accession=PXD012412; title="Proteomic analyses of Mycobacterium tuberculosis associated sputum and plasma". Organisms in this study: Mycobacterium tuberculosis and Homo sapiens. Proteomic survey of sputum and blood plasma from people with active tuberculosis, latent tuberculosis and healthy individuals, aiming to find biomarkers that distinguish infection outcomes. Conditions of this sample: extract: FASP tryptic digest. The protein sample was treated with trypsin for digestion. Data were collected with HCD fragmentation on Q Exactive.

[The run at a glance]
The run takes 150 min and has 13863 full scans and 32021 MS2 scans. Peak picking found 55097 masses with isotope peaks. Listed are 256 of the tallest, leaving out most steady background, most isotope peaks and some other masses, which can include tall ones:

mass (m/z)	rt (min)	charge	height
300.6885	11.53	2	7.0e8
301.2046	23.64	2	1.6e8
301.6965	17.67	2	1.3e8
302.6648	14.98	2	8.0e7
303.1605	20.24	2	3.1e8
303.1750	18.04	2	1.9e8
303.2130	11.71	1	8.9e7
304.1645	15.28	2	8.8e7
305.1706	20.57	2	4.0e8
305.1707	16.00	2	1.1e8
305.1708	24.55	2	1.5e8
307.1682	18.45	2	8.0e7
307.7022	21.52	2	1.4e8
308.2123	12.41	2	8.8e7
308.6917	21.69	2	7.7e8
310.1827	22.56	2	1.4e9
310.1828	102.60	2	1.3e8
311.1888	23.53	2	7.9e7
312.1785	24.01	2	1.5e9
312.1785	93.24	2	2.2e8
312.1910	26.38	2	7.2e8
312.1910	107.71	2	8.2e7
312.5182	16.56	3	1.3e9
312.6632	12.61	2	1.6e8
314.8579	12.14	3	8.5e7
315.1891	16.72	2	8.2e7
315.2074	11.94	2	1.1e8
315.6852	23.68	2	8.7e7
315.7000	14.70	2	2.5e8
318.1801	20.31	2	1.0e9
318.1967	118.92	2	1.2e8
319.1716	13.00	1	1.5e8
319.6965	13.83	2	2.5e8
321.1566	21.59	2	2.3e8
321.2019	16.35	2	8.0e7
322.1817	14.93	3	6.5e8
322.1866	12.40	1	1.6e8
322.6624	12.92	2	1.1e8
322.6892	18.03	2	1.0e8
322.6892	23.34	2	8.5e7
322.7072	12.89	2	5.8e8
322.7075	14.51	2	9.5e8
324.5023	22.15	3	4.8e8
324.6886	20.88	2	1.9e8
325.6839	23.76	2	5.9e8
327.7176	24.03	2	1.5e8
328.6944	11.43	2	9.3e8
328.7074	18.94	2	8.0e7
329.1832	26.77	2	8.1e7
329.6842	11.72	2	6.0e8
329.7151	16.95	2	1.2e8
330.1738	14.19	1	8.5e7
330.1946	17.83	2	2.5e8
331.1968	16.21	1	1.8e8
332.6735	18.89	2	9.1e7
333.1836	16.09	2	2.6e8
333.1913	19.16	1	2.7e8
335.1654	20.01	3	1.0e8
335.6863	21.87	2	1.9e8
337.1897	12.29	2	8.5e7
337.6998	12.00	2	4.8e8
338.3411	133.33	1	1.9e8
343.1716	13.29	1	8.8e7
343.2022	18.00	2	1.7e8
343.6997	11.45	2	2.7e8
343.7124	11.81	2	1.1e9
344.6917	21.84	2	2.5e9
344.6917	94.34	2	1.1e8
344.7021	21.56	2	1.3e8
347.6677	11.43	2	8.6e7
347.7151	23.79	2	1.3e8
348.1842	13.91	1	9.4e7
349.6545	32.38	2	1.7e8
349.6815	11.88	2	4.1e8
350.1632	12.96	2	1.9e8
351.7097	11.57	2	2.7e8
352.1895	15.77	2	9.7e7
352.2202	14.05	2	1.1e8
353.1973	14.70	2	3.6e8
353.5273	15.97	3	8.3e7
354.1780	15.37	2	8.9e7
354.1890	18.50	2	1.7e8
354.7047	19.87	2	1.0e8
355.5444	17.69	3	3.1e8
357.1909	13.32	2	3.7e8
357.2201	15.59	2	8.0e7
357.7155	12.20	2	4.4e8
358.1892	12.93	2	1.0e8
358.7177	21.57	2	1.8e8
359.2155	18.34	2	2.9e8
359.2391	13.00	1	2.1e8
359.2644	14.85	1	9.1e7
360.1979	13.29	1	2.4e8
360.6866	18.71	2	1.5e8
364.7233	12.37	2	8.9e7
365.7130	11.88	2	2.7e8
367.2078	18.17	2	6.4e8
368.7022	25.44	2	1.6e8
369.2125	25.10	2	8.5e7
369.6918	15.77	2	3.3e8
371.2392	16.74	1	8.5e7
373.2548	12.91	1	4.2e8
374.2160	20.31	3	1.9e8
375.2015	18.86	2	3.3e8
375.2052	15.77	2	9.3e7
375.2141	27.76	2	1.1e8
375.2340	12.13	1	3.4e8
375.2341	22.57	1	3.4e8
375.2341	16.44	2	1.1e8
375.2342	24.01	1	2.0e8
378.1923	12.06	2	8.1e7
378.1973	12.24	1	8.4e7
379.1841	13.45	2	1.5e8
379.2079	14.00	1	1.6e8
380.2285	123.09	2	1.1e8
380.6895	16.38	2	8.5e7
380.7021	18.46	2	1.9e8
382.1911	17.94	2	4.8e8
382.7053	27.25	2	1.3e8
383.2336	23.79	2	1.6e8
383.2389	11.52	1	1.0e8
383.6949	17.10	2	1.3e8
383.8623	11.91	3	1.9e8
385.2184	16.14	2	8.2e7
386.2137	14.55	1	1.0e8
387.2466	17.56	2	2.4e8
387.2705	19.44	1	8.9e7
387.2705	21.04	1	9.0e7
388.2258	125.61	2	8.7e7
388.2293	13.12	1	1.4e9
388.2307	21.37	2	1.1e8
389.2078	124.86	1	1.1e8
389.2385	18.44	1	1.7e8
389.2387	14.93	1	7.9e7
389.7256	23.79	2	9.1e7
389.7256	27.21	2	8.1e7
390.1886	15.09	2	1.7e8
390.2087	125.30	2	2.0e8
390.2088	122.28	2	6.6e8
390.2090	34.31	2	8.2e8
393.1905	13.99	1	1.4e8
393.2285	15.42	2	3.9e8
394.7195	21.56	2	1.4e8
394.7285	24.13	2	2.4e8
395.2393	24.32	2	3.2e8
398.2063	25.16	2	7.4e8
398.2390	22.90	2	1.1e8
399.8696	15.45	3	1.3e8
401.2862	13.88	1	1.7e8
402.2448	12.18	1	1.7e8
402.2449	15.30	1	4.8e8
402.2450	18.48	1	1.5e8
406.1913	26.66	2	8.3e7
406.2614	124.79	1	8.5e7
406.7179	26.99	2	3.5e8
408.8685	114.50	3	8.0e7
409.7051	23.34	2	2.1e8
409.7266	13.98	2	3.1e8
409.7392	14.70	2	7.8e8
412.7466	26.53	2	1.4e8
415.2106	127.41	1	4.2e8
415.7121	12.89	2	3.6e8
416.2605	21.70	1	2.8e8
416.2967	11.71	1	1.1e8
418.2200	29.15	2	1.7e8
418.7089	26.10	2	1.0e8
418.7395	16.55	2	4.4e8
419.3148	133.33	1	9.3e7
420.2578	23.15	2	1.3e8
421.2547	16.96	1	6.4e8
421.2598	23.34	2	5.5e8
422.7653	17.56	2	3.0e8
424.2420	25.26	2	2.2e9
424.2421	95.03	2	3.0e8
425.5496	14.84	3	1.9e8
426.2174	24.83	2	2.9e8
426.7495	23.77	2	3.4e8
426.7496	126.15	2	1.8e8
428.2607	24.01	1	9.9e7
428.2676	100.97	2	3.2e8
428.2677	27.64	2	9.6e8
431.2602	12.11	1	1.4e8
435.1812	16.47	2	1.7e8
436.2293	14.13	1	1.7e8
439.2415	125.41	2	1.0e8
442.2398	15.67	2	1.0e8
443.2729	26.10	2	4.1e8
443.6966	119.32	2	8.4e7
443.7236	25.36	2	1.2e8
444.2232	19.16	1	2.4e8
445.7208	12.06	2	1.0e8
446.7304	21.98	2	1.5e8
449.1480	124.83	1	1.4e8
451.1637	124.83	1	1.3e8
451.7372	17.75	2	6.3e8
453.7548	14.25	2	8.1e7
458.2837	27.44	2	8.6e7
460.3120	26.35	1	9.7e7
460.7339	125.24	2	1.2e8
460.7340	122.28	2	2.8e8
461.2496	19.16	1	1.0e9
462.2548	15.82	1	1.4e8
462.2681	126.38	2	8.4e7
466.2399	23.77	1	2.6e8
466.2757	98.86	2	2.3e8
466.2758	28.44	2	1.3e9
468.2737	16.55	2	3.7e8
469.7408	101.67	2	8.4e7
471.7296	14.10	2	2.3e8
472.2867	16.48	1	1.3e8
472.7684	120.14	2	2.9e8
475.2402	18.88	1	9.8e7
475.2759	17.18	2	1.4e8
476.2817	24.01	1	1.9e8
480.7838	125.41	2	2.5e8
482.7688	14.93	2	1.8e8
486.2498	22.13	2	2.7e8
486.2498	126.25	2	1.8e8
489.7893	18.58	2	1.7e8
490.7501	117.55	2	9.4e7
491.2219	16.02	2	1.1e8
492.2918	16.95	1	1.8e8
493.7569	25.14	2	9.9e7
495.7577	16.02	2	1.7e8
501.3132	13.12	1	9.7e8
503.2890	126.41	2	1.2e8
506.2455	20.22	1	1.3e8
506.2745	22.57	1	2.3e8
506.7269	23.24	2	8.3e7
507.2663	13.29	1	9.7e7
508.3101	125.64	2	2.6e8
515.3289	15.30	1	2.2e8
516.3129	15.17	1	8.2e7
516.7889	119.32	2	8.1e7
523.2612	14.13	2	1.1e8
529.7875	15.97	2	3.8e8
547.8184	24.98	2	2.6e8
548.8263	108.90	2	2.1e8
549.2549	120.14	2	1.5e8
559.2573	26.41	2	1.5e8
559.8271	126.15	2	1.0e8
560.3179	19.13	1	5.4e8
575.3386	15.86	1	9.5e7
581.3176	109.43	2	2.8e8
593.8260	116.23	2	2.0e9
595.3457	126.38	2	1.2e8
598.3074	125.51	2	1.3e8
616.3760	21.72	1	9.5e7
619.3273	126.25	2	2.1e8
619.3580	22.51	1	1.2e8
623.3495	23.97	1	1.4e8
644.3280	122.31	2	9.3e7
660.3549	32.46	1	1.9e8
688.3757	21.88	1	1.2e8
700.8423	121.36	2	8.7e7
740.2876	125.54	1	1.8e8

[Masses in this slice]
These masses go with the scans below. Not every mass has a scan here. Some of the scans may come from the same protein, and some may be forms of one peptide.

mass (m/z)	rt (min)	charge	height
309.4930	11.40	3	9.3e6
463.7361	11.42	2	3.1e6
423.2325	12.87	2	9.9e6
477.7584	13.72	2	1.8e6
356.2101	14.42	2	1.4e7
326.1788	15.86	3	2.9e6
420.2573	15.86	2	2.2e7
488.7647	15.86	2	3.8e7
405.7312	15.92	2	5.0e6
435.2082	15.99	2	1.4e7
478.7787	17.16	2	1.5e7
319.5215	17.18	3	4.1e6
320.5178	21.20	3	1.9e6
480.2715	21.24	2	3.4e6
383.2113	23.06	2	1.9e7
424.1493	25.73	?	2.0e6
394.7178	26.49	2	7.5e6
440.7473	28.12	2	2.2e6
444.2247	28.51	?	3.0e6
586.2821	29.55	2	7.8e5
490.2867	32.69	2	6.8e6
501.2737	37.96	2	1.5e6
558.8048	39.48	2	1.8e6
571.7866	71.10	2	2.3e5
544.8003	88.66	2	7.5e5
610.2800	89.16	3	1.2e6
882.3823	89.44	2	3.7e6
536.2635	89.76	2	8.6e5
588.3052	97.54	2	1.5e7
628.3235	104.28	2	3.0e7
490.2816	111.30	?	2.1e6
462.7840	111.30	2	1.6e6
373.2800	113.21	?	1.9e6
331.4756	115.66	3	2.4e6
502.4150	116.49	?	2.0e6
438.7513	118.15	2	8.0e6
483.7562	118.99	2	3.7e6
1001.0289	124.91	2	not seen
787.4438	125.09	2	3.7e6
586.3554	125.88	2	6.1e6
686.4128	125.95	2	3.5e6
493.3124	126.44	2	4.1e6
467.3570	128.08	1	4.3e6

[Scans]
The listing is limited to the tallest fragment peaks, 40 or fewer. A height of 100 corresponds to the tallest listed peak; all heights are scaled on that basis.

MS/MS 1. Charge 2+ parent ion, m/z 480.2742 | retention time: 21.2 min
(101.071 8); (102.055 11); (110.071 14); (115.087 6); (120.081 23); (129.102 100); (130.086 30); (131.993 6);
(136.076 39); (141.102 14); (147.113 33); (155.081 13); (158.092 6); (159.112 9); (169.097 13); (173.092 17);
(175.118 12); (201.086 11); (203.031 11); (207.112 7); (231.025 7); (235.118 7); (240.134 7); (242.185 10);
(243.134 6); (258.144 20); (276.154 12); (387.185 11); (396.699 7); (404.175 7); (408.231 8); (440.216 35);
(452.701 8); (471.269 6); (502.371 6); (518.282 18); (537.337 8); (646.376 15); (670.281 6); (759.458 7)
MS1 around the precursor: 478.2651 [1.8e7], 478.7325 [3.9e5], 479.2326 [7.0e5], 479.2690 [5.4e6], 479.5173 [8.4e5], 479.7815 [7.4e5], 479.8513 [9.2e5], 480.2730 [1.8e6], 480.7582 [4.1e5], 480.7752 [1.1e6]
First choice: EALKLEEK (90%)
Source protein: Complement C3 (C3, P01024)
Assigned peaks:
102.055 → a1
129.102 → y1-H2O
130.086 → y1-NH3
147.113 → y1
173.092 → a2
201.086 → b2
258.144 → y2-H2O
276.154 → y2
387.185 → y3-H2O
471.269 → parent-H2O²⁺
518.282 → y4
537.337 → b5-H2O
646.376 → y5
759.458 → y6

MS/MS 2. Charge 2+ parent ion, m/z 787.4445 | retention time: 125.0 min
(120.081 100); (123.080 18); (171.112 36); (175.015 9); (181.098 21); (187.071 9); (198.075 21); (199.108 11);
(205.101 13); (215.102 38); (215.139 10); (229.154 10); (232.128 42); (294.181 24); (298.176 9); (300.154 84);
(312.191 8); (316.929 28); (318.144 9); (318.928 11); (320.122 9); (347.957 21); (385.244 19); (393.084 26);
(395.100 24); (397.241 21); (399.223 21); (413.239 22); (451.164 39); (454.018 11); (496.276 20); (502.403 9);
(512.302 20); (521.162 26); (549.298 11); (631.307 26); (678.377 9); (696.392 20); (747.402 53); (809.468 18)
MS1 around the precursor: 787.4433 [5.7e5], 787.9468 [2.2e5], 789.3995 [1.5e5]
First choice: LGEIVTTIPTIGFNV (99%)
Source protein: ADP-ribosylation factor 4 (ARF4, P18085) (or a close relative)
Assigned peaks:
120.081 → imm F
171.112 → b2
181.098 → PT-H2O internal
187.071 → GE internal
199.108 → PT internal
215.102 → y2-NH3
215.139 → TI internal
232.128 → y2
294.181 → TIP-H2O internal
300.154 → b3
312.191 → TIP internal
385.244 → a4
399.223 → GEIV internal
413.239 → b4
512.302 → b5
549.298 → y5
696.392 → b7-H2O
747.402 → y7
809.468 → b8-H2O

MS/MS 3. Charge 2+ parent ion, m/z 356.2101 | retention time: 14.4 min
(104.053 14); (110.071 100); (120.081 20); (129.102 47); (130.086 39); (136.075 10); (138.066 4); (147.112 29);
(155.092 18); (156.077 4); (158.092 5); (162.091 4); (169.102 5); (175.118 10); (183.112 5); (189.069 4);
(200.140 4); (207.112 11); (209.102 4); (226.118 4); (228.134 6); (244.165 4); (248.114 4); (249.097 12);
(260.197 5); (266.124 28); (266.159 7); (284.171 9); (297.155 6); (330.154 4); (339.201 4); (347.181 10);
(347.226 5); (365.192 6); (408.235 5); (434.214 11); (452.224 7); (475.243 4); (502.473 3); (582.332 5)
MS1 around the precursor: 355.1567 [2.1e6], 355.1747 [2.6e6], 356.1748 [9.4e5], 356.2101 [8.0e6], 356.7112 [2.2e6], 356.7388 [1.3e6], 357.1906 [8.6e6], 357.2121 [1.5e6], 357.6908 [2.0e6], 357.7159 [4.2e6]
First choice: GHAVSLK (90%)
Source protein: Kinesin-like protein KIF27 (KIF27, Q86VH2)
Assigned peaks:
110.071 → imm H
129.102 → y1-H2O
130.086 → y1-NH3
147.112 → y1
209.102 → HA internal
248.114 → b3-H2O
260.197 → y2
266.124 → b3
347.181 → b4-H2O
347.226 → y3
365.192 → b4
434.214 → b5-H2O
452.224 → b5

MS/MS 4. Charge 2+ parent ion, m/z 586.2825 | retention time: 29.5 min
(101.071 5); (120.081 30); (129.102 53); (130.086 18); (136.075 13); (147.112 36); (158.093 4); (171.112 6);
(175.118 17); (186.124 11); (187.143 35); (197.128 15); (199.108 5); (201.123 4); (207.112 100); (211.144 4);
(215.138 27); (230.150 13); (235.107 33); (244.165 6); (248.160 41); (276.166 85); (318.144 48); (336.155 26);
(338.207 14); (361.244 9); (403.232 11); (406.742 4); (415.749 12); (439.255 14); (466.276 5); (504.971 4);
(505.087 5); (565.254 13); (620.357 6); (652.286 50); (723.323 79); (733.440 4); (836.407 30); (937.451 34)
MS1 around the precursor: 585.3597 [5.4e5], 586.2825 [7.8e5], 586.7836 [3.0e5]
First choice: SFTLASSSDTR (99%)
Source protein: Chitotriosidase-1 (CHIT1, Q13231)
Assigned peaks:
120.081 → imm F
158.093 → y1-NH3
175.118 → y1
187.143 → TL-CO internal
197.128 → TL-H2O internal
207.112 → a2
215.138 → TL internal
235.107 → b2
276.166 → y2
318.144 → b3-H2O
336.155 → b3
565.254 → y5
652.286 → y6
723.323 → y7
836.407 → y8
937.451 → y9

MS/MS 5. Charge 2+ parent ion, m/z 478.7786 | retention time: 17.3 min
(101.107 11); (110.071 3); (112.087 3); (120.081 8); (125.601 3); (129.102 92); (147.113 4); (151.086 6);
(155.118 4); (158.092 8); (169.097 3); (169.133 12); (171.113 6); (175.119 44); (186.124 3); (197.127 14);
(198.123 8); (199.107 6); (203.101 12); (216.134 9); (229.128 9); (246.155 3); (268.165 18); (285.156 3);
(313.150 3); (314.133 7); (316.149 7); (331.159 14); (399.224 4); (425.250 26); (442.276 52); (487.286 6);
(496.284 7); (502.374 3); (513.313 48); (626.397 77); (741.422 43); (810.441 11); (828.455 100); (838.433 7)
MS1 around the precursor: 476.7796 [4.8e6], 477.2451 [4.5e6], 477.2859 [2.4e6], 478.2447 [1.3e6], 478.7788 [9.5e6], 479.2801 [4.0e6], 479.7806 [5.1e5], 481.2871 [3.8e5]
First choice: KSDIAPVAR (99%)
Source protein: Alpha-2-macroglobulin (A2M, P01023)
Assigned peaks:
101.107 → a1
112.087 → imm R-NH3
158.092 → y1-NH3
169.097 → AP internal
169.133 → PV-CO internal
171.113 → VA internal
175.119 → y1
197.127 → PV internal
198.123 → b2-H2O
199.107 → b2-NH3
216.134 → b2
229.128 → y2-NH3
246.155 → y2
268.165 → APV internal
313.150 → b3-H2O
314.133 → b3-NH3
316.149 → SDI internal
331.159 → b3
425.250 → y4-NH3
442.276 → y4
496.284 → y5-NH3
513.313 → y5
626.397 → y6
741.422 → y7
810.441 → y8-H2O
828.455 → y8

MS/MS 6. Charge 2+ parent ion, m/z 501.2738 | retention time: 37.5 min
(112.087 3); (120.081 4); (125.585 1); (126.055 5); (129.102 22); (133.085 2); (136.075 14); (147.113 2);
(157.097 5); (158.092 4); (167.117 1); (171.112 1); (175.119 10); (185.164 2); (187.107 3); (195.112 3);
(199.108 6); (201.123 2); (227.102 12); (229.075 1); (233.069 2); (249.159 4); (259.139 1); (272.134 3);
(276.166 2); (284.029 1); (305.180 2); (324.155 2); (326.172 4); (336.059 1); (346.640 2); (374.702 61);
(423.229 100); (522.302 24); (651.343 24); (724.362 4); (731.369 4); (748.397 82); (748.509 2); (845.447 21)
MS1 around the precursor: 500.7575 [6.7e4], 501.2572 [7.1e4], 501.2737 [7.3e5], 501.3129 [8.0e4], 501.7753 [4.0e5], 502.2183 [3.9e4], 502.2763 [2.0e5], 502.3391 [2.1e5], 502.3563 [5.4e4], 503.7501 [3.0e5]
First choice: GVPPEVFTR (99%)
Source protein: Cathepsin G (CTSG, P08311)
Assigned peaks:
112.087 → imm R-NH3
120.081 → imm F
129.102 → a2
157.097 → b2
158.092 → y1-NH3
167.117 → PP-CO internal
175.119 → y1
195.112 → PP internal
199.108 → PE-CO internal
227.102 → PE internal
259.139 → y2-NH3
276.166 → y2
324.155 → PPE internal
326.172 → y5²⁺
374.702 → y6²⁺
522.302 → y4
651.343 → y5
731.369 → y6-NH3
748.397 → y6
845.447 → y7

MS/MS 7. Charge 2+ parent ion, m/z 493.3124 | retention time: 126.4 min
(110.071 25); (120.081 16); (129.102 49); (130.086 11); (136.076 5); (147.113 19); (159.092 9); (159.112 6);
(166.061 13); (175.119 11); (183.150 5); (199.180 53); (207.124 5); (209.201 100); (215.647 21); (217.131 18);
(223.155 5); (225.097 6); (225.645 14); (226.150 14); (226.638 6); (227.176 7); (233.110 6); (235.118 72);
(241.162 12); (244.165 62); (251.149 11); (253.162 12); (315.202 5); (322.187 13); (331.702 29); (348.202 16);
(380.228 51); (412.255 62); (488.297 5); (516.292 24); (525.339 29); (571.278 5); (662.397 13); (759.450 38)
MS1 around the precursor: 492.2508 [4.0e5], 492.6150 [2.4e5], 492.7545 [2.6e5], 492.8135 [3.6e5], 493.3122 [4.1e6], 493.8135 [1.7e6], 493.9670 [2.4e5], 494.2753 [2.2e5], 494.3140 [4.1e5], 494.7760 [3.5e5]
First choice: IIPHLPAPK (99%)
Source protein: Putative neutrophil cytosol factor 1B (NCF1B, A6NI72) (or a close relative)
Assigned peaks:
110.071 → imm H
129.102 → y1-H2O
130.086 → y1-NH3
147.113 → y1
199.180 → a2
207.124 → PH-CO internal
223.155 → HL-CO internal
227.176 → b2
235.118 → PH internal
244.165 → y2
251.149 → HL internal
315.202 → y3
331.702 → y6²⁺
348.202 → IPH internal
380.228 → y7²⁺
412.255 → y4
516.292 → PHLPA internal
525.339 → y5
662.397 → y6
759.450 → y7

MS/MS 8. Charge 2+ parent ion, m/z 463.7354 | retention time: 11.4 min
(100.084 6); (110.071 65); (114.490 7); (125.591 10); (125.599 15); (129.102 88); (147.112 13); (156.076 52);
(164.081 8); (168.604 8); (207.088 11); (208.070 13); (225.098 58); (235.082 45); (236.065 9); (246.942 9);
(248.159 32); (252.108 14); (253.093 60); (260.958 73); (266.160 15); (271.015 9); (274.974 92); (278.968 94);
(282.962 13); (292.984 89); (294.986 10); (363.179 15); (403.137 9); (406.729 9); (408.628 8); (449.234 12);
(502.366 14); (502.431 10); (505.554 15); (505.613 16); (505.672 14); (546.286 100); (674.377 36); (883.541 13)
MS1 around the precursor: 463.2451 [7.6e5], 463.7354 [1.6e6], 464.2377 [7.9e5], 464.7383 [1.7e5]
First choice: DHKPSNTK (99%)
Source protein: Immunoglobulin heavy constant gamma 2 (IGHG2, P01859) (or a close relative)
Assigned peaks:
110.071 → imm H
129.102 → y1-H2O
147.112 → y1
225.098 → a2
235.082 → b2-H2O
248.159 → y2
253.093 → b2
363.179 → b3-H2O
449.234 → y4
546.286 → y5
674.377 → y6

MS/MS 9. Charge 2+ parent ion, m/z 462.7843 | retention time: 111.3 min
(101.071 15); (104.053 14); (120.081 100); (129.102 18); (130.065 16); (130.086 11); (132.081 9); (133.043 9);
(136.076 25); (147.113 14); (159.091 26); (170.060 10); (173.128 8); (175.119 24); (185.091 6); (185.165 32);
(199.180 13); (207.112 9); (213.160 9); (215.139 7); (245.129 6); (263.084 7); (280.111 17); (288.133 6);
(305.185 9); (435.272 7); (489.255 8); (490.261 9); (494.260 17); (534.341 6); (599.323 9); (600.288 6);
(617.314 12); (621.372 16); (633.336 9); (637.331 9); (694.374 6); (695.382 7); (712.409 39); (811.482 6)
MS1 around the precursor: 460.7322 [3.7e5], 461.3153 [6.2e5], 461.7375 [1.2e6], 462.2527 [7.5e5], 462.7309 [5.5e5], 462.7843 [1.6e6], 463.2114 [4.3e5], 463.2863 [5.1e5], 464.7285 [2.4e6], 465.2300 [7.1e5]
First choice: LVLNRNPV (98%)
Source protein: Catalase (CAT, P04040)
Assigned peaks:
185.165 → a2
213.160 → b2
215.139 → y2
599.323 → y5
695.382 → y6-NH3
712.409 → y6
811.482 → y7

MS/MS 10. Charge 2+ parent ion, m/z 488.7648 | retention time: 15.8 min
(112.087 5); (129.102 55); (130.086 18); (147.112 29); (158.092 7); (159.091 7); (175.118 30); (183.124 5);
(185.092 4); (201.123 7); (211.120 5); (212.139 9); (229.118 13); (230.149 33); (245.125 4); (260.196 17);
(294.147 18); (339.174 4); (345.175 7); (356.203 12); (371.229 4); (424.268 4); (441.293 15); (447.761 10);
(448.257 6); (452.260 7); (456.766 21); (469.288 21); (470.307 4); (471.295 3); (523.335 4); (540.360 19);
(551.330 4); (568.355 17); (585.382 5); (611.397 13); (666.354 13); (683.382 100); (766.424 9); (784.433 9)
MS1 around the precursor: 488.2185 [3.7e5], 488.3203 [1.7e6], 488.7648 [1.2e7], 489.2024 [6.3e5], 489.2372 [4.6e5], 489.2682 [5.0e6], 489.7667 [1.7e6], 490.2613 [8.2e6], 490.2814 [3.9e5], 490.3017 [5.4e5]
First choice: RAQLVDM[+15.9949]K (99%)
Source protein: Fibrinogen alpha chain (FGA, P02671)
Assigned peaks:
112.087 → imm R-NH3
129.102 → y1-H2O
130.086 → y1-NH3
147.112 → y1
211.120 → b2-NH3
230.149 → y2-CH4SO
294.147 → y2
339.174 → b3-NH3
345.175 → y3-CH4SO
356.203 → b3
441.293 → a4
452.260 → b4-NH3
456.766 → parent-CH4SO²⁺
469.288 → b4
540.360 → a5
551.330 → b5-NH3
568.355 → b5
666.354 → b6-NH3
683.382 → b6
766.424 → b7-CH4SO

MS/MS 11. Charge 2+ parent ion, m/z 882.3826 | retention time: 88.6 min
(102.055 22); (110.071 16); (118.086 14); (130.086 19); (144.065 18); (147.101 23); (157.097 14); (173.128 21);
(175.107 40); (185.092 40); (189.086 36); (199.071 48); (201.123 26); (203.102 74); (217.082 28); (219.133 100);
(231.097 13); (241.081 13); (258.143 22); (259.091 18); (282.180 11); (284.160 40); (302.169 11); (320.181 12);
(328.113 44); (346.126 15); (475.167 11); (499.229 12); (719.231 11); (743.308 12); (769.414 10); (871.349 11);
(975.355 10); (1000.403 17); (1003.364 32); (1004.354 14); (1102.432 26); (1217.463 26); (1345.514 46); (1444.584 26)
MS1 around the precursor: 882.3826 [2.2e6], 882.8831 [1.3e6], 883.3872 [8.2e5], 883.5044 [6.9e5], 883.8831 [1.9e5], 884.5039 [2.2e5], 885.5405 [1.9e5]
First choice: DTEEEDFHVDQVTTV (99%)
Source protein: Alpha-1-antitrypsin (SERPINA1, P01009)
Assigned peaks:
102.055 → imm E
110.071 → imm H
118.086 → y1
175.107 → TT-CO internal
185.092 → TT-H2O internal
189.086 → a2
199.071 → b2-H2O
201.123 → y2-H2O
203.102 → TT internal
217.082 → b2
219.133 → y2
231.097 → TE internal
241.081 → EE-H2O internal
259.091 → EE internal
302.169 → y3-H2O
320.181 → y3
328.113 → b3-H2O
346.126 → b3
475.167 → b4
499.229 → DFHV internal
719.231 → b6
1003.364 → b8
1102.432 → b9
1217.463 → b10
1345.514 → b11
1444.584 → b12

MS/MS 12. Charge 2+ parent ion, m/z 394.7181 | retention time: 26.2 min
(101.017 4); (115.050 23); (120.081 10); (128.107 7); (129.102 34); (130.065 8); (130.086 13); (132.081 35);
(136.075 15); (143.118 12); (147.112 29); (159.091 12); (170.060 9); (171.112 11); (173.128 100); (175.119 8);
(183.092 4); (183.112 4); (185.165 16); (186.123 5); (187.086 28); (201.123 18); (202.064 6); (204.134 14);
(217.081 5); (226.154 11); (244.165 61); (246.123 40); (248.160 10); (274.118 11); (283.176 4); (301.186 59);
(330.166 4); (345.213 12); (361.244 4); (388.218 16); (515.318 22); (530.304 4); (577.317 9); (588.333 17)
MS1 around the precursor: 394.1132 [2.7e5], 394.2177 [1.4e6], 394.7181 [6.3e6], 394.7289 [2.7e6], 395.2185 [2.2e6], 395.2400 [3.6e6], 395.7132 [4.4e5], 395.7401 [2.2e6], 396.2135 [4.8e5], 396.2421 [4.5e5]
First choice: SWAVTPK (95%)
Source protein: Alpha-2-macroglobulin (A2M, P01023) (or a close relative)
Assigned peaks:
129.102 → y1-H2O
130.086 → y1-NH3
147.112 → y1
159.091 → imm W
226.154 → y2-H2O
244.165 → y2
246.123 → a2
274.118 → b2
345.213 → y3
515.318 → y5

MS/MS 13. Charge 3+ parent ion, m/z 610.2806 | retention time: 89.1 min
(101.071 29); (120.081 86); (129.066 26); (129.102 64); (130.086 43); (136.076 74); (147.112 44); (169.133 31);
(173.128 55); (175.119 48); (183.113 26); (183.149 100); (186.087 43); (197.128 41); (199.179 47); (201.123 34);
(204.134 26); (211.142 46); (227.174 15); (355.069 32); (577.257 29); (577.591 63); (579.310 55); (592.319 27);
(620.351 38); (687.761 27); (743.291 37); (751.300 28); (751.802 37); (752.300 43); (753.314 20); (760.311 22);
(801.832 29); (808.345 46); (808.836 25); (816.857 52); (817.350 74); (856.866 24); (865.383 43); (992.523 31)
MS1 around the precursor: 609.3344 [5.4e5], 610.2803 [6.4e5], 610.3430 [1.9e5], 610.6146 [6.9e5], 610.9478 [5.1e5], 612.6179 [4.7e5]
First choice: VPLQQNFQDNQFQGK plus a calcium ion in place of two protons (+37.947 Da), site not determined (40%); or other (60%)
Source protein: Neutrophil gelatinase-associated lipocalin (LCN2, P80188), if the peptide is right
Assigned peaks:
101.071 → imm Q
120.081 → imm F
129.102 → y1-H2O
130.086 → y1-NH3
147.112 → y1
169.133 → a2
197.128 → b2
204.134 → y2
577.257 → y14³⁺
751.802 → y12-NH3²⁺
752.300 → y12-NH3²⁺ isotope
760.311 → y12²⁺
808.345 → y13-NH3²⁺
816.857 → y13²⁺
856.866 → y14-NH3²⁺
865.383 → y14²⁺

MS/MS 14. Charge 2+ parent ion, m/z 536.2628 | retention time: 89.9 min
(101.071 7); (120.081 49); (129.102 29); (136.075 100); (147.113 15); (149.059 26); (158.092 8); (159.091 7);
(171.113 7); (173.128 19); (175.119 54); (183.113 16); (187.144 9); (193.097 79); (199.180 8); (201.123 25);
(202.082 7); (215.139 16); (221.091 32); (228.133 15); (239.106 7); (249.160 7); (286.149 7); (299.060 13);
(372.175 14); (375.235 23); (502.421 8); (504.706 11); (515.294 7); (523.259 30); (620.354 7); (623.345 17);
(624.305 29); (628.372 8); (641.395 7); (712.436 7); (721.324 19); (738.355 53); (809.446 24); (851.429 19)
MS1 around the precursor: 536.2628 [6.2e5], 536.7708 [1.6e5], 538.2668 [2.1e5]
First choice: GYLNTGYQR (99%)
Source protein: Alpha-2-macroglobulin (A2M, P01023)
Assigned peaks:
101.071 → imm Q
136.075 → imm Y
158.092 → y1-NH3
175.119 → y1
193.097 → a2
221.091 → b2
228.133 → LN internal
286.149 → y2-NH3
523.259 → y4
624.305 → y5
721.324 → y6-NH3
738.355 → y6
851.429 → y7

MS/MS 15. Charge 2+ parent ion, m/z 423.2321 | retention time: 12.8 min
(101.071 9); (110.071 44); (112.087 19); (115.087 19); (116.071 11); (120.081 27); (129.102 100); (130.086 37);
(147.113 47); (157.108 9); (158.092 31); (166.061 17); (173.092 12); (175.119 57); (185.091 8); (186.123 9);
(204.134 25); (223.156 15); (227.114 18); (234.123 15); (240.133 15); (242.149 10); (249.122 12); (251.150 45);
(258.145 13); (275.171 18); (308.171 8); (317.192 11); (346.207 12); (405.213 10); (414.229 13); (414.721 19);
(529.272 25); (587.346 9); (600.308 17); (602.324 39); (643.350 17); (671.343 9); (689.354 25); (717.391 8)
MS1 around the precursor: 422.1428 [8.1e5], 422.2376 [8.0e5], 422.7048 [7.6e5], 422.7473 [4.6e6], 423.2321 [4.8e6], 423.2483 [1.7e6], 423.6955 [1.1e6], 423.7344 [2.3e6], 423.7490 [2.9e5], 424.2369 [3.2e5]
First choice: SRGVEAAR (99%)
Source protein: Glucose-6-phosphate isomerase (GPI, P06744)
Assigned peaks:
112.087 → imm R-NH3
157.108 → y1-H2O
158.092 → y1-NH3
175.119 → y1
227.114 → b2-NH3
317.192 → y3
414.229 → parent-H2O²⁺
414.721 → parent-NH3²⁺
529.272 → b5
600.308 → b6
602.324 → y6
643.350 → a7
671.343 → b7

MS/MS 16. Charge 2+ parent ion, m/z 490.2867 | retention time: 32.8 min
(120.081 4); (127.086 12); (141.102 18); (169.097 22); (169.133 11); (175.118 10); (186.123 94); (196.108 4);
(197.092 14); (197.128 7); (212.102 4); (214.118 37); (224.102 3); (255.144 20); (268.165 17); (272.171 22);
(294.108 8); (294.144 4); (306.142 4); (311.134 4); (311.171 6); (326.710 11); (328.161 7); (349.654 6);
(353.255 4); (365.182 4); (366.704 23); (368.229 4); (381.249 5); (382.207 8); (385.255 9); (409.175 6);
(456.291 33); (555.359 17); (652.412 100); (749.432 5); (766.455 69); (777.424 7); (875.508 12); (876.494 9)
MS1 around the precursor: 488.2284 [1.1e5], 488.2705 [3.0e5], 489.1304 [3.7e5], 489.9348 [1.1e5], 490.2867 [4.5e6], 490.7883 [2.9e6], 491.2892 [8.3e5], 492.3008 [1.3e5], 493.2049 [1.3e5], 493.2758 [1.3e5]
First choice: NVNPVALPR (99%)
Source protein: Cathepsin G (CTSG, P08311)
Assigned peaks:
169.133 → PV-CO internal
175.118 → y1
186.123 → a2
196.108 → b2-H2O
197.092 → b2-NH3
197.128 → PV internal
212.102 → NP internal
214.118 → b2
255.144 → y2-NH3
268.165 → PVA internal
272.171 → y2
311.134 → b3-NH3
311.171 → VNP internal
326.710 → y6²⁺
328.161 → b3
368.229 → y3-NH3
381.249 → PVAL internal
382.207 → NPVA internal
385.255 → y3
456.291 → y4
555.359 → y5
652.412 → y6
749.432 → y7-NH3
766.455 → y7

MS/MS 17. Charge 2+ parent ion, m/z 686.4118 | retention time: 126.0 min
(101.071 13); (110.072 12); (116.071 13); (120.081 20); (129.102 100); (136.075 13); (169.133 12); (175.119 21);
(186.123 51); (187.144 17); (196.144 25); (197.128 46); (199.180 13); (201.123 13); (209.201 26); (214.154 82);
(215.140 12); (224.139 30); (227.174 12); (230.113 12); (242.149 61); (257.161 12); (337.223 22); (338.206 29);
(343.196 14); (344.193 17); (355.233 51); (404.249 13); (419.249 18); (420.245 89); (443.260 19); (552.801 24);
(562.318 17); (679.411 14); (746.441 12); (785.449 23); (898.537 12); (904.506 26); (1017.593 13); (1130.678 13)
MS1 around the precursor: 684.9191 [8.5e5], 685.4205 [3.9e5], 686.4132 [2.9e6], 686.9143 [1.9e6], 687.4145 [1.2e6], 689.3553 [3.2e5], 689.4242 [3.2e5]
First choice: QLLLSAALSAGKVT (99%)
Source protein: Chitinase-3-like protein 1 (CHI3L1, P36222)
Assigned peaks:
101.071 → a1
201.123 → y2-H2O
214.154 → a2
224.139 → b2-H2O
230.113 → SAA internal
242.149 → b2
257.161 → AGK internal
337.223 → b3-H2O
338.206 → y7²⁺
343.196 → LSAA internal
344.193 → SAGK internal
355.233 → b3
404.249 → y4
562.318 → y6
679.411 → b7-H2O
746.441 → y8
904.506 → y10
1017.593 → y11
1130.678 → y12

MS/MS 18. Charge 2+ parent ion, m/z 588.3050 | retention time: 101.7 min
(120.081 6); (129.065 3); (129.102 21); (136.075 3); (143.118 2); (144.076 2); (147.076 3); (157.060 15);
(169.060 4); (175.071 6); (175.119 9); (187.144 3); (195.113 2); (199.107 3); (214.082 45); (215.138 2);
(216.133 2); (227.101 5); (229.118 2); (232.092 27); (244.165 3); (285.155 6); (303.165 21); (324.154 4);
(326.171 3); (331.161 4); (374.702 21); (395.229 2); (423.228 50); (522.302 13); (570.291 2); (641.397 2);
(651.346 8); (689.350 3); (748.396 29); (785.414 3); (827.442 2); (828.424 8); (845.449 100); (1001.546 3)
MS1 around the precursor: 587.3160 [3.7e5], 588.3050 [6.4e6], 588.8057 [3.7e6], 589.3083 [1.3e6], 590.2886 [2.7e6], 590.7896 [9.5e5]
Relative to scan 6, this peptide measures about 174.06 Da heavier. Shared peaks include scan 6's y1, y4, y5, y6, y6²⁺ and y7. Moved by the same mass: that scan's b2 to 331.161 (b4 here).
First choice: SSGVPPEVFTR (98%)
Source protein: Cathepsin G (CTSG, P08311)
Assigned peaks:
120.081 → imm F
147.076 → a2
157.060 → b2-H2O
175.071 → b2
175.119 → y1
195.113 → PP internal
199.107 → PE-CO internal
214.082 → b3-H2O
227.101 → PE internal
229.118 → EV internal
232.092 → b3
303.165 → a4
324.154 → PPE internal
326.171 → PEV internal
331.161 → b4
374.702 → y6²⁺
522.302 → y4
570.291 → PPEVF internal
651.346 → y5
748.396 → y6
827.442 → y7-H2O
828.424 → y7-NH3
845.449 → y7
1001.546 → y9

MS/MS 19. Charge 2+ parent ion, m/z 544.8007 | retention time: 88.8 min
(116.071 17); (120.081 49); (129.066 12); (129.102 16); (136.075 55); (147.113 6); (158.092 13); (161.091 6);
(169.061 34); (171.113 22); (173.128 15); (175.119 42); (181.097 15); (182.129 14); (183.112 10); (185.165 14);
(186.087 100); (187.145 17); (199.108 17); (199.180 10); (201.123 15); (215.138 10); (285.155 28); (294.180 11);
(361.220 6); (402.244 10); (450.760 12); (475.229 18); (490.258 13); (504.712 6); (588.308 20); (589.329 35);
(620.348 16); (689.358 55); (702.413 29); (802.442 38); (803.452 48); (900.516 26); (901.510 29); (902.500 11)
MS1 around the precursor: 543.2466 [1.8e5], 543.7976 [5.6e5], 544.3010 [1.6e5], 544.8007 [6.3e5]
First choice: STPTLVEVSR (99%)
Source protein: Albumin (ALB, P02768)
Assigned peaks:
158.092 → y1-NH3
161.091 → a2
175.119 → y1
361.220 → y3
450.760 → y8²⁺
490.258 → y4
589.329 → y5
702.413 → y6
803.452 → y7
900.516 → y8

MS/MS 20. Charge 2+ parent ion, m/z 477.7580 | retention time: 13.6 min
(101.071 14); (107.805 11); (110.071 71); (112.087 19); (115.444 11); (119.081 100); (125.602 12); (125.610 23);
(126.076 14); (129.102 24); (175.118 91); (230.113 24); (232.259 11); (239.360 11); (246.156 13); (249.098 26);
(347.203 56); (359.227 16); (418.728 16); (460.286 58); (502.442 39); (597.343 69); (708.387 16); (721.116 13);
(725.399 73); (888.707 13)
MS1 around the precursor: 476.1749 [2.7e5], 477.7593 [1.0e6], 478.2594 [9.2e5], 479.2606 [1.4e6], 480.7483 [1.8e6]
First choice: TQQHITAR (99%)
Source protein: Cathepsin G (CTSG, P08311)
Assigned peaks:
101.071 → imm Q
110.071 → imm H
112.087 → imm R-NH3
175.118 → y1
230.113 → b2
246.156 → y2
347.203 → y3
460.286 → y4
597.343 → y5
725.399 → y6

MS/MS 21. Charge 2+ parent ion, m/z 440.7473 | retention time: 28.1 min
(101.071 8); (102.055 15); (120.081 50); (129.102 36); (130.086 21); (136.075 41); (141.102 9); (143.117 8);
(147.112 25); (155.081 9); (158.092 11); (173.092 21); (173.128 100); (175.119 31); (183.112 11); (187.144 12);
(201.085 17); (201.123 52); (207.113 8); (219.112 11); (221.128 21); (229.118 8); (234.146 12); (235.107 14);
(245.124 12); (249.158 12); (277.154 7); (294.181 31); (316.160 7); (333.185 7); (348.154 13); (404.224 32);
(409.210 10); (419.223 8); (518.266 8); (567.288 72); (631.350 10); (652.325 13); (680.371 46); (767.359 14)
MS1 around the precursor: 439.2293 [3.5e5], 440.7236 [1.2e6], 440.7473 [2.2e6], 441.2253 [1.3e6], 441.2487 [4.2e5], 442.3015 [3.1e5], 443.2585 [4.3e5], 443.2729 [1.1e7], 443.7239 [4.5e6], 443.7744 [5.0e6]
First choice: TVLYQTR (70%); or other (30%)
Assigned peaks:
101.071 → imm Q
136.075 → imm Y
158.092 → y1-NH3
173.128 → a2
175.119 → y1
183.112 → b2-H2O
201.123 → b2
249.158 → LY-CO internal
277.154 → LY internal
404.224 → y3
567.288 → y4
680.371 → y5

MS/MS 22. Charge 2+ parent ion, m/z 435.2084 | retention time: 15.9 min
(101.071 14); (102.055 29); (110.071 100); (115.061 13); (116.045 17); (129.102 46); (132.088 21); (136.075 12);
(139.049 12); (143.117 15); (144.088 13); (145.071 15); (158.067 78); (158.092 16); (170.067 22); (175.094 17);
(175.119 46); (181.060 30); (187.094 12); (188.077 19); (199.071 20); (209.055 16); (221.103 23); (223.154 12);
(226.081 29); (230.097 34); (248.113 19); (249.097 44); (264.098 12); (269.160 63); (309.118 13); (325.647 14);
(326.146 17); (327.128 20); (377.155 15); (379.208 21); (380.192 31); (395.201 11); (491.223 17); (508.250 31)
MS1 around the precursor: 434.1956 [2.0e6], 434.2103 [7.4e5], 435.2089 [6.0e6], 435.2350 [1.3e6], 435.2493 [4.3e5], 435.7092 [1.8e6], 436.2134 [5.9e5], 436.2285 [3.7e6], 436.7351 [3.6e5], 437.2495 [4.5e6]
First choice: unidentified

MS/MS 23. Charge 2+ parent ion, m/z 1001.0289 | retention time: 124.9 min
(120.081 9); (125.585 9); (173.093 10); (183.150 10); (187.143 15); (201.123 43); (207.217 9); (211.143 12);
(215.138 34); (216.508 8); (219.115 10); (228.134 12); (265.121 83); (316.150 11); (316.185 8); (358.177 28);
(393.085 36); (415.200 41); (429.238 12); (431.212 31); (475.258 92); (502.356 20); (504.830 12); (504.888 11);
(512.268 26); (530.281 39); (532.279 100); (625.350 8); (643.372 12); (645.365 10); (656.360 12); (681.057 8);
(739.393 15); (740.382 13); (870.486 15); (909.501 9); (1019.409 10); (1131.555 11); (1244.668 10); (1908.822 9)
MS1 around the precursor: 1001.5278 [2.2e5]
First choice: TITDVINIGIGGSDLGPLM[+15.9949]V (99%)
Source protein: Glucose-6-phosphate isomerase (GPI, P06744)
Assigned peaks:
183.150 → PL-CO internal
187.143 → a2
201.123 → y2-CH4SO
211.143 → PL internal
215.138 → b2
228.134 → IN internal
265.121 → y2
316.150 → TDV internal
316.185 → b3
358.177 → PLM[+15.9949] internal
415.200 → GPLM[+15.9949] internal
431.212 → b4
475.258 → y4
512.268 → b5-H2O
530.281 → b5
532.279 → y5
625.350 → b6-H2O
643.372 → b6
645.365 → y6
739.393 → b7-H2O
740.382 → b7-NH3
870.486 → b8
909.501 → b9-H2O
1131.555 → y12
1244.668 → y13

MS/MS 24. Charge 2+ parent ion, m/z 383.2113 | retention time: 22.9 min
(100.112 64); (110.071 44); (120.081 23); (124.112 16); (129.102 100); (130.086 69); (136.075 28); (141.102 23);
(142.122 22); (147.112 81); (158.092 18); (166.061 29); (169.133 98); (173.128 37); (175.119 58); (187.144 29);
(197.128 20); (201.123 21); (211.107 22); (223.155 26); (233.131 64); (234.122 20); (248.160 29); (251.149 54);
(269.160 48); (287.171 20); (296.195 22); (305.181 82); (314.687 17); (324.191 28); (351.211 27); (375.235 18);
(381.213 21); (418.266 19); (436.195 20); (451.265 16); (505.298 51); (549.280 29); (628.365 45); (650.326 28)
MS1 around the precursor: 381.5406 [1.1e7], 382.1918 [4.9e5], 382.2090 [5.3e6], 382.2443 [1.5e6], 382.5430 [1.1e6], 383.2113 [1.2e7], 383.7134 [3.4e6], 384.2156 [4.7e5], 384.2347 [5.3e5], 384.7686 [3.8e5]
First choice: M[+15.9949]LSGLTK (50%); or M[+15.9949]ISGITK (50%)
Source protein: ATP-binding cassette sub-family A member 6 (ABCA6, Q8N139) (or a close relative)
Assigned peaks for the leading candidate:
129.102 → y1-H2O
130.086 → y1-NH3
147.112 → y1
197.128 → b2-CH4SO
201.123 → y4-NH3²⁺
233.131 → a2
248.160 → y2
351.211 → parent-CH4SO²⁺
418.266 → y4
505.298 → y5

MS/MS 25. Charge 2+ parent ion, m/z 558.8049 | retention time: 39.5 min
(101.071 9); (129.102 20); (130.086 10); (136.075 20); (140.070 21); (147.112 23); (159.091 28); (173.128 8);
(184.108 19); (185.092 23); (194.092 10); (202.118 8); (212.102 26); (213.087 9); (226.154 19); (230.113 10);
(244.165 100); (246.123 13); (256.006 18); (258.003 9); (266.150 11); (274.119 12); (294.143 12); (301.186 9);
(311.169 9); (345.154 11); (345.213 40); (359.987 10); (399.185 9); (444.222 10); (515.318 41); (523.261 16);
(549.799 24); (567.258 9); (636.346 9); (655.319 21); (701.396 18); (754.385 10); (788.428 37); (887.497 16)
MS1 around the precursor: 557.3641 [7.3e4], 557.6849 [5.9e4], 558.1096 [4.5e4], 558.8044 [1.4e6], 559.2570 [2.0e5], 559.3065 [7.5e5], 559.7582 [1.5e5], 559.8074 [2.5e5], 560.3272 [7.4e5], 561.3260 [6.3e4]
Against scan 12, this peptide measures about 328.17 Da heavier. The peaks in common include scan 12's y1, y2, y3 and y5.
First choice: QTVSWAVTPK (99%)
Source protein: Alpha-2-macroglobulin (A2M, P01023)
Assigned peaks:
101.071 → a1
129.102 → y1-H2O
130.086 → y1-NH3
147.112 → y1
159.091 → imm W
202.118 → a2
212.102 → b2-H2O
213.087 → b2-NH3
226.154 → y2-H2O
230.113 → b2
244.165 → y2
246.123 → SW-CO internal
274.119 → SW internal
301.186 → a3
311.169 → b3-H2O
345.154 → SWA internal
345.213 → y3
399.185 → b4-NH3
444.222 → VSWA internal
515.318 → y5
549.799 → parent-H2O²⁺
655.319 → b6-H2O
701.396 → y6
754.385 → b7-H2O
788.428 → y7
887.497 → y8

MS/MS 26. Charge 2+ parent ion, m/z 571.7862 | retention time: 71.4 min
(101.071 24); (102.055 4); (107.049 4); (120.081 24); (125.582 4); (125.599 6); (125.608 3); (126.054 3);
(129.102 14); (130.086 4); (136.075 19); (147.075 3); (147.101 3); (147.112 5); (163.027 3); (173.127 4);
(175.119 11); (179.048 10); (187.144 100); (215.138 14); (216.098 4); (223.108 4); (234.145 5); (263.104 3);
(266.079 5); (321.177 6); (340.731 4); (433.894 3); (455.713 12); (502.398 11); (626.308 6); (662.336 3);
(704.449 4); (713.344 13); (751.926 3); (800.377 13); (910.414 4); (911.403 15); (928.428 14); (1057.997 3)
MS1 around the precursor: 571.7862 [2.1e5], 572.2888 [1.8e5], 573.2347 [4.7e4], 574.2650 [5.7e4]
First choice: TIQSSGTFSSK (99%)
Source protein: Alpha-2-macroglobulin (A2M, P01023)
Assigned peaks:
101.071 → imm Q
120.081 → imm F
129.102 → y1-H2O
130.086 → y1-NH3
147.112 → y1
187.144 → a2
215.138 → b2
216.098 → QS internal
234.145 → y2
321.177 → y3
455.713 → y9-H2O²⁺
626.308 → y6
713.344 → y7
800.377 → y8
910.414 → y9-H2O
911.403 → y9-NH3
928.428 → y9

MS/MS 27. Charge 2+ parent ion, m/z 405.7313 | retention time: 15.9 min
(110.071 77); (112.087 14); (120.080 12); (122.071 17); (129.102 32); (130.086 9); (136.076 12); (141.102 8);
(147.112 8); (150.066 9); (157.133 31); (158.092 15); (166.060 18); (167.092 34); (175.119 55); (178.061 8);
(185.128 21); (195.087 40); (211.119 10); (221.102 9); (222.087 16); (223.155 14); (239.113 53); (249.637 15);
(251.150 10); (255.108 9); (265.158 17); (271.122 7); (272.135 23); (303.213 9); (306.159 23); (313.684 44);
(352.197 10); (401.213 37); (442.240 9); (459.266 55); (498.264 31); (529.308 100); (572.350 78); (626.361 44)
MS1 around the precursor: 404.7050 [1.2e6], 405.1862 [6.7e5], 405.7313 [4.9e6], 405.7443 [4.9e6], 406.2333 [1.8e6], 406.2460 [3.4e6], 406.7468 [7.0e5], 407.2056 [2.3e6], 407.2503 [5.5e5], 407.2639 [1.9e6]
First choice: THLAVNR (90%)
Source protein: Transketolase (TKT, P29401)
Assigned peaks:
110.071 → imm H
112.087 → imm R-NH3
158.092 → y1-NH3
175.119 → y1
211.119 → a2
221.102 → b2-H2O
239.113 → b2
272.135 → y2-NH3
352.197 → b3
442.240 → y4-NH3
459.266 → y4
572.350 → y5

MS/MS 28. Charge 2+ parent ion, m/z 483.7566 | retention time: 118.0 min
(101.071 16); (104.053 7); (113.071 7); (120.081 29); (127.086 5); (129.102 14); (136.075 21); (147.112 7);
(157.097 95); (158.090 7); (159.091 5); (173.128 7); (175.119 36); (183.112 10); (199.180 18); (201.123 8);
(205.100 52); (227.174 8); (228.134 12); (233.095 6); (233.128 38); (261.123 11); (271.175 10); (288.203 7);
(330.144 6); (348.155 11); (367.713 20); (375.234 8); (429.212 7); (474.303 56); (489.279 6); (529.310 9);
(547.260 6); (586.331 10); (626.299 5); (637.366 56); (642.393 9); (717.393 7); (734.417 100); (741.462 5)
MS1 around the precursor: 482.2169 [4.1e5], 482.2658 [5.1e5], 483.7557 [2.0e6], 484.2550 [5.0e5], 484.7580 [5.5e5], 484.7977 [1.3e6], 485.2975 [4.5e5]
First choice: TMPYSVIR (98%)
Source protein: Alpha-2-macroglobulin (A2M, P01023) (or a close relative)
Assigned peaks:
104.053 → imm M
136.075 → imm Y
158.090 → y1-NH3
175.119 → y1
205.100 → a2
233.095 → b2
233.128 → PY-CO internal
261.123 → PY internal
271.175 → y2-NH3
288.203 → y2
330.144 → b3
348.155 → PYS internal
367.713 → y6²⁺
474.303 → y4
637.366 → y5
717.393 → y6-NH3
734.417 → y6

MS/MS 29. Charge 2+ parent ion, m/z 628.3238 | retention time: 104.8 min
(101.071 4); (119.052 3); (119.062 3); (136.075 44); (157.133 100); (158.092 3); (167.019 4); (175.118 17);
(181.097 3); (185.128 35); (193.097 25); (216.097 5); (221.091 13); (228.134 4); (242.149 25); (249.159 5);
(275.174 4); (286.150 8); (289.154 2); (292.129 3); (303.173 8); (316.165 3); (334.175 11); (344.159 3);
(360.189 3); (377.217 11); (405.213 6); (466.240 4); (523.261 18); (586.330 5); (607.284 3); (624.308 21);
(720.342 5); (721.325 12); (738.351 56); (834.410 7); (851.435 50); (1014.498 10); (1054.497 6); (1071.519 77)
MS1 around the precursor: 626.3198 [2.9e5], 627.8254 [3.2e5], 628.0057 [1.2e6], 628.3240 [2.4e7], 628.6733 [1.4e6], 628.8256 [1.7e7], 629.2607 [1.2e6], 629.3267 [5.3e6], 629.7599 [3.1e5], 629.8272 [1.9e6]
Compared with scan 14, the neutral mass is about 184.12 Da heavier. Shared peaks include that scan's y1, y4, y5, y6 and y7. Moved by the same mass: scan 14's b2 to 405.213 (b4 here).
First choice: AIGYLNTGYQR (99%)
Source protein: Alpha-2-macroglobulin (A2M, P01023)
Assigned peaks:
101.071 → imm Q
136.075 → imm Y
157.133 → a2
158.092 → y1-NH3
175.118 → y1
185.128 → b2
193.097 → GY-CO internal
216.097 → NT internal
221.091 → GY internal
228.134 → LN internal
242.149 → b3
286.150 → y2-NH3
292.129 → YQ internal
303.173 → y2
334.175 → IGY internal
377.217 → a4
405.213 → b4
466.240 → y3
523.261 → y4
607.284 → y5-NH3
624.308 → y5
720.342 → y6-H2O
721.325 → y6-NH3
738.351 → y6
834.410 → y7-NH3
851.435 → y7
1014.498 → y8
1054.497 → y9-NH3
1071.519 → y9

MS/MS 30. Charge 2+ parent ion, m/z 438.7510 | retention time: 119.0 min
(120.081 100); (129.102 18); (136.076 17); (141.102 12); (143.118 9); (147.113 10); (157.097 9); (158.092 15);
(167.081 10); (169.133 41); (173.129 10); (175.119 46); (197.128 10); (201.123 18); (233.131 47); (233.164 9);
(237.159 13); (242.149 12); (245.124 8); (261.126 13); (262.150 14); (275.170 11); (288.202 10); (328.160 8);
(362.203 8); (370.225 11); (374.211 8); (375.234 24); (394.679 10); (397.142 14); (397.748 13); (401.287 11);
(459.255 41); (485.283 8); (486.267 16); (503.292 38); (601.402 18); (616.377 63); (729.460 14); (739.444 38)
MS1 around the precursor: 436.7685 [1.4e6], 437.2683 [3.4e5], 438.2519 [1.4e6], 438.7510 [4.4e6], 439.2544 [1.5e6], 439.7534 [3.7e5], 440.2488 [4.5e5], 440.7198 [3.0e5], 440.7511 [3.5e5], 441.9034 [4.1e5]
First choice: M[+15.9949]LLQLSR (99%)
Source protein: Cathepsin G (CTSG, P08311)
Assigned peaks:
158.092 → y1-NH3
175.119 → y1
197.128 → b2-CH4SO
233.131 → a2
245.124 → y2-NH3
261.126 → b2
262.150 → y2
374.211 → b3
375.234 → y3
485.283 → y4-H2O
486.267 → y4-NH3
503.292 → y4
616.377 → y5
729.460 → y6

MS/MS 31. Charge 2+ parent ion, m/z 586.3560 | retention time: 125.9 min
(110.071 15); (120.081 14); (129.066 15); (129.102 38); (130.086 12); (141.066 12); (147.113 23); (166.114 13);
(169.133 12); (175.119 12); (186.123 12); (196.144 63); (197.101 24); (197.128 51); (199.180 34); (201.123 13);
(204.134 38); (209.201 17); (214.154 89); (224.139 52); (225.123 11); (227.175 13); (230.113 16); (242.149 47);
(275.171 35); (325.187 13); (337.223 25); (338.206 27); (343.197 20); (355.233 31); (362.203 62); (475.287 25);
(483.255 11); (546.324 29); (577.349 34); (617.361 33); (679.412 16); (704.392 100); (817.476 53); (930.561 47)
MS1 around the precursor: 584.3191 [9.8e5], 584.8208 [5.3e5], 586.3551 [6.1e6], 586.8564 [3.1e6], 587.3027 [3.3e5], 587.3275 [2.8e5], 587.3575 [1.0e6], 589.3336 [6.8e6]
Compared with scan 17, this peptide measures about 200.11 Da lighter. The peaks in common include that scan's b2 and b3. Shifted by that mass: that scan's y4 to 204.134 (y2 here), y6 to 362.203 (y4 here), y8 to 546.324 (y6 here), y10 to 704.392 (y8 here), y11 to 817.476 (y9 here).
First choice: QLLLSAALSAGK (99%)
Source protein: Chitinase-3-like protein 1 (CHI3L1, P36222)
Assigned peaks:
129.066 → AG internal
129.102 → y1-H2O
130.086 → y1-NH3
147.113 → y1
186.123 → y2-H2O
199.180 → LL-CO internal
201.123 → LS internal
204.134 → y2
214.154 → a2
224.139 → b2-H2O
225.123 → b2-NH3
227.175 → LL internal
230.113 → SAA internal
242.149 → b2
275.171 → y3
337.223 → b3-H2O
338.206 → b3-NH3
343.197 → LSAA internal
355.233 → b3
362.203 → y4
475.287 → y5
546.324 → y6
577.349 → parent-H2O²⁺
617.361 → y7
679.412 → b7-H2O
704.392 → y8
817.476 → y9
930.561 → y10

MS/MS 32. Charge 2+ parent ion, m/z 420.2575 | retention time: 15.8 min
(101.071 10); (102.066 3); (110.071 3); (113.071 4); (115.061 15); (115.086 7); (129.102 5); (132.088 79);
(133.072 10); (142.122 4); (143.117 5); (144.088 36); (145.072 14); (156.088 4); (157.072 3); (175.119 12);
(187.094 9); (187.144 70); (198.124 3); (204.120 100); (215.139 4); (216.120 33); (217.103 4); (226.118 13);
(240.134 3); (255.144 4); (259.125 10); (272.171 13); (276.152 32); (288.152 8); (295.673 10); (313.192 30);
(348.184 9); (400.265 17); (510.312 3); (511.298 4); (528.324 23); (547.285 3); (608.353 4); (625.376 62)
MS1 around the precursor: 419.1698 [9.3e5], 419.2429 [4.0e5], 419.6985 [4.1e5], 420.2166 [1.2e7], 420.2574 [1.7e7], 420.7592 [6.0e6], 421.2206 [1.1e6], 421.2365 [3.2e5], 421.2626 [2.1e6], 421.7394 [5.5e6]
First choice: TLPQKPR (99%)
Source protein: Uteroglobin (SCGB1A1, P11684)
Assigned peaks:
101.071 → imm Q
175.119 → y1
187.144 → a2
215.139 → b2
255.144 → y2-NH3
272.171 → y2
313.192 → y5²⁺
400.265 → y3
510.312 → y4-H2O
511.298 → y4-NH3
528.324 → y4
608.353 → y5-NH3
625.376 → y5

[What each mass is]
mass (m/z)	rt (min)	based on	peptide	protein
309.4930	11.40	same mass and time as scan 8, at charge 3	DHKPSNTK	IGHG2 (or a close relative)
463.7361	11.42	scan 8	DHKPSNTK	IGHG2 (or a close relative)
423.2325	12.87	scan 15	SRGVEAAR	GPI
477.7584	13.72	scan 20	TQQHITAR	CTSG
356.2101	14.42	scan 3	GHAVSLK	KIF27
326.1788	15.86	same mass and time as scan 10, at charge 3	RAQLVDM[+15.9949]K	FGA
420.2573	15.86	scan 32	TLPQKPR	SCGB1A1
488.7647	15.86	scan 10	RAQLVDM[+15.9949]K	FGA
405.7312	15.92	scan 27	THLAVNR	TKT
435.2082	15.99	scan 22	unknown	-
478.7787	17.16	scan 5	KSDIAPVAR	A2M
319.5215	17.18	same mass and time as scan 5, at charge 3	KSDIAPVAR	A2M
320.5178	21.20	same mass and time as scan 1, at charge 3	EALKLEEK	C3
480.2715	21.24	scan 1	EALKLEEK	C3
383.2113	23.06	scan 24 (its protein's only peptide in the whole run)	M[+15.9949]LSGLTK (I or L uncertain)	ABCA6 (or a close relative) (rests on one peptide)
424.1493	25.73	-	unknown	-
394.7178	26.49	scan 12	SWAVTPK	A2M (or a close relative)
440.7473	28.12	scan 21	TVLYQTR (uncertain)	-
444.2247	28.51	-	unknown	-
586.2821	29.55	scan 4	SFTLASSSDTR	CHIT1
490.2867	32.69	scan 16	NVNPVALPR	CTSG
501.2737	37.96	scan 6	GVPPEVFTR	CTSG
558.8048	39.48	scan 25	QTVSWAVTPK	A2M
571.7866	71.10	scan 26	TIQSSGTFSSK	A2M
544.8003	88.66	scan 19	STPTLVEVSR	ALB
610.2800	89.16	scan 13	VPLQQNFQDNQFQGK with a calcium ion in place of two protons (+37.947 Da); the site is not settled (only a guess)	LCN2, if the peptide is right
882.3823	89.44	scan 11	DTEEEDFHVDQVTTV	SERPINA1
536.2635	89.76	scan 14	GYLNTGYQR	A2M
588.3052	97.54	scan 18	SSGVPPEVFTR	CTSG
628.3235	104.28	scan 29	AIGYLNTGYQR	A2M
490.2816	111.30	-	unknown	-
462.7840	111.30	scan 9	LVLNRNPV	CAT
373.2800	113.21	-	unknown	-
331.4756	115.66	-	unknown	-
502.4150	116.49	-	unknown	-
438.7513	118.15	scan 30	M[+15.9949]LLQLSR	CTSG
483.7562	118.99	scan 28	TMPYSVIR	A2M (or a close relative)
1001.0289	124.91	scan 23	TITDVINIGIGGSDLGPLM[+15.9949]V	GPI
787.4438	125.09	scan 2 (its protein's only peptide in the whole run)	LGEIVTTIPTIGFNV	ARF4 (or a close relative) (rests on one peptide)
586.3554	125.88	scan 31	QLLLSAALSAGK	CHI3L1
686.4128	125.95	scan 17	QLLLSAALSAGKVT	CHI3L1
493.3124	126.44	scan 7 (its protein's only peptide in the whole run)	IIPHLPAPK	NCF1B (or a close relative) (rests on one peptide)
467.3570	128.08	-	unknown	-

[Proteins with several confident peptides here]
- Scans 5, 12, 14, 25, 26, 28 and 29: 7 peptides of Alpha-2-macroglobulin (A2M, P01023). These scans cover residues 531-539, 797-804, 854-863, 1004-1014 and 1279-1289 of its 1474 residues. 2 of the peptides could also come from a close relative.
- Scans 6, 16, 18, 20 and 30: 5 peptides of Cathepsin G (CTSG, P08311). These scans cover residues 85-92, 110-116, 123-131 and 220-230 of its 255 residues.
- Scans 15 and 23: 2 peptides of Glucose-6-phosphate isomerase (GPI, P06744). These scans cover residues 74-81 and 148-167 of its 558 residues.
- Scans 17 and 31: 2 peptides of Chitinase-3-like protein 1 (CHI3L1, P36222). These scans cover residues 171-184 of its 383 residues.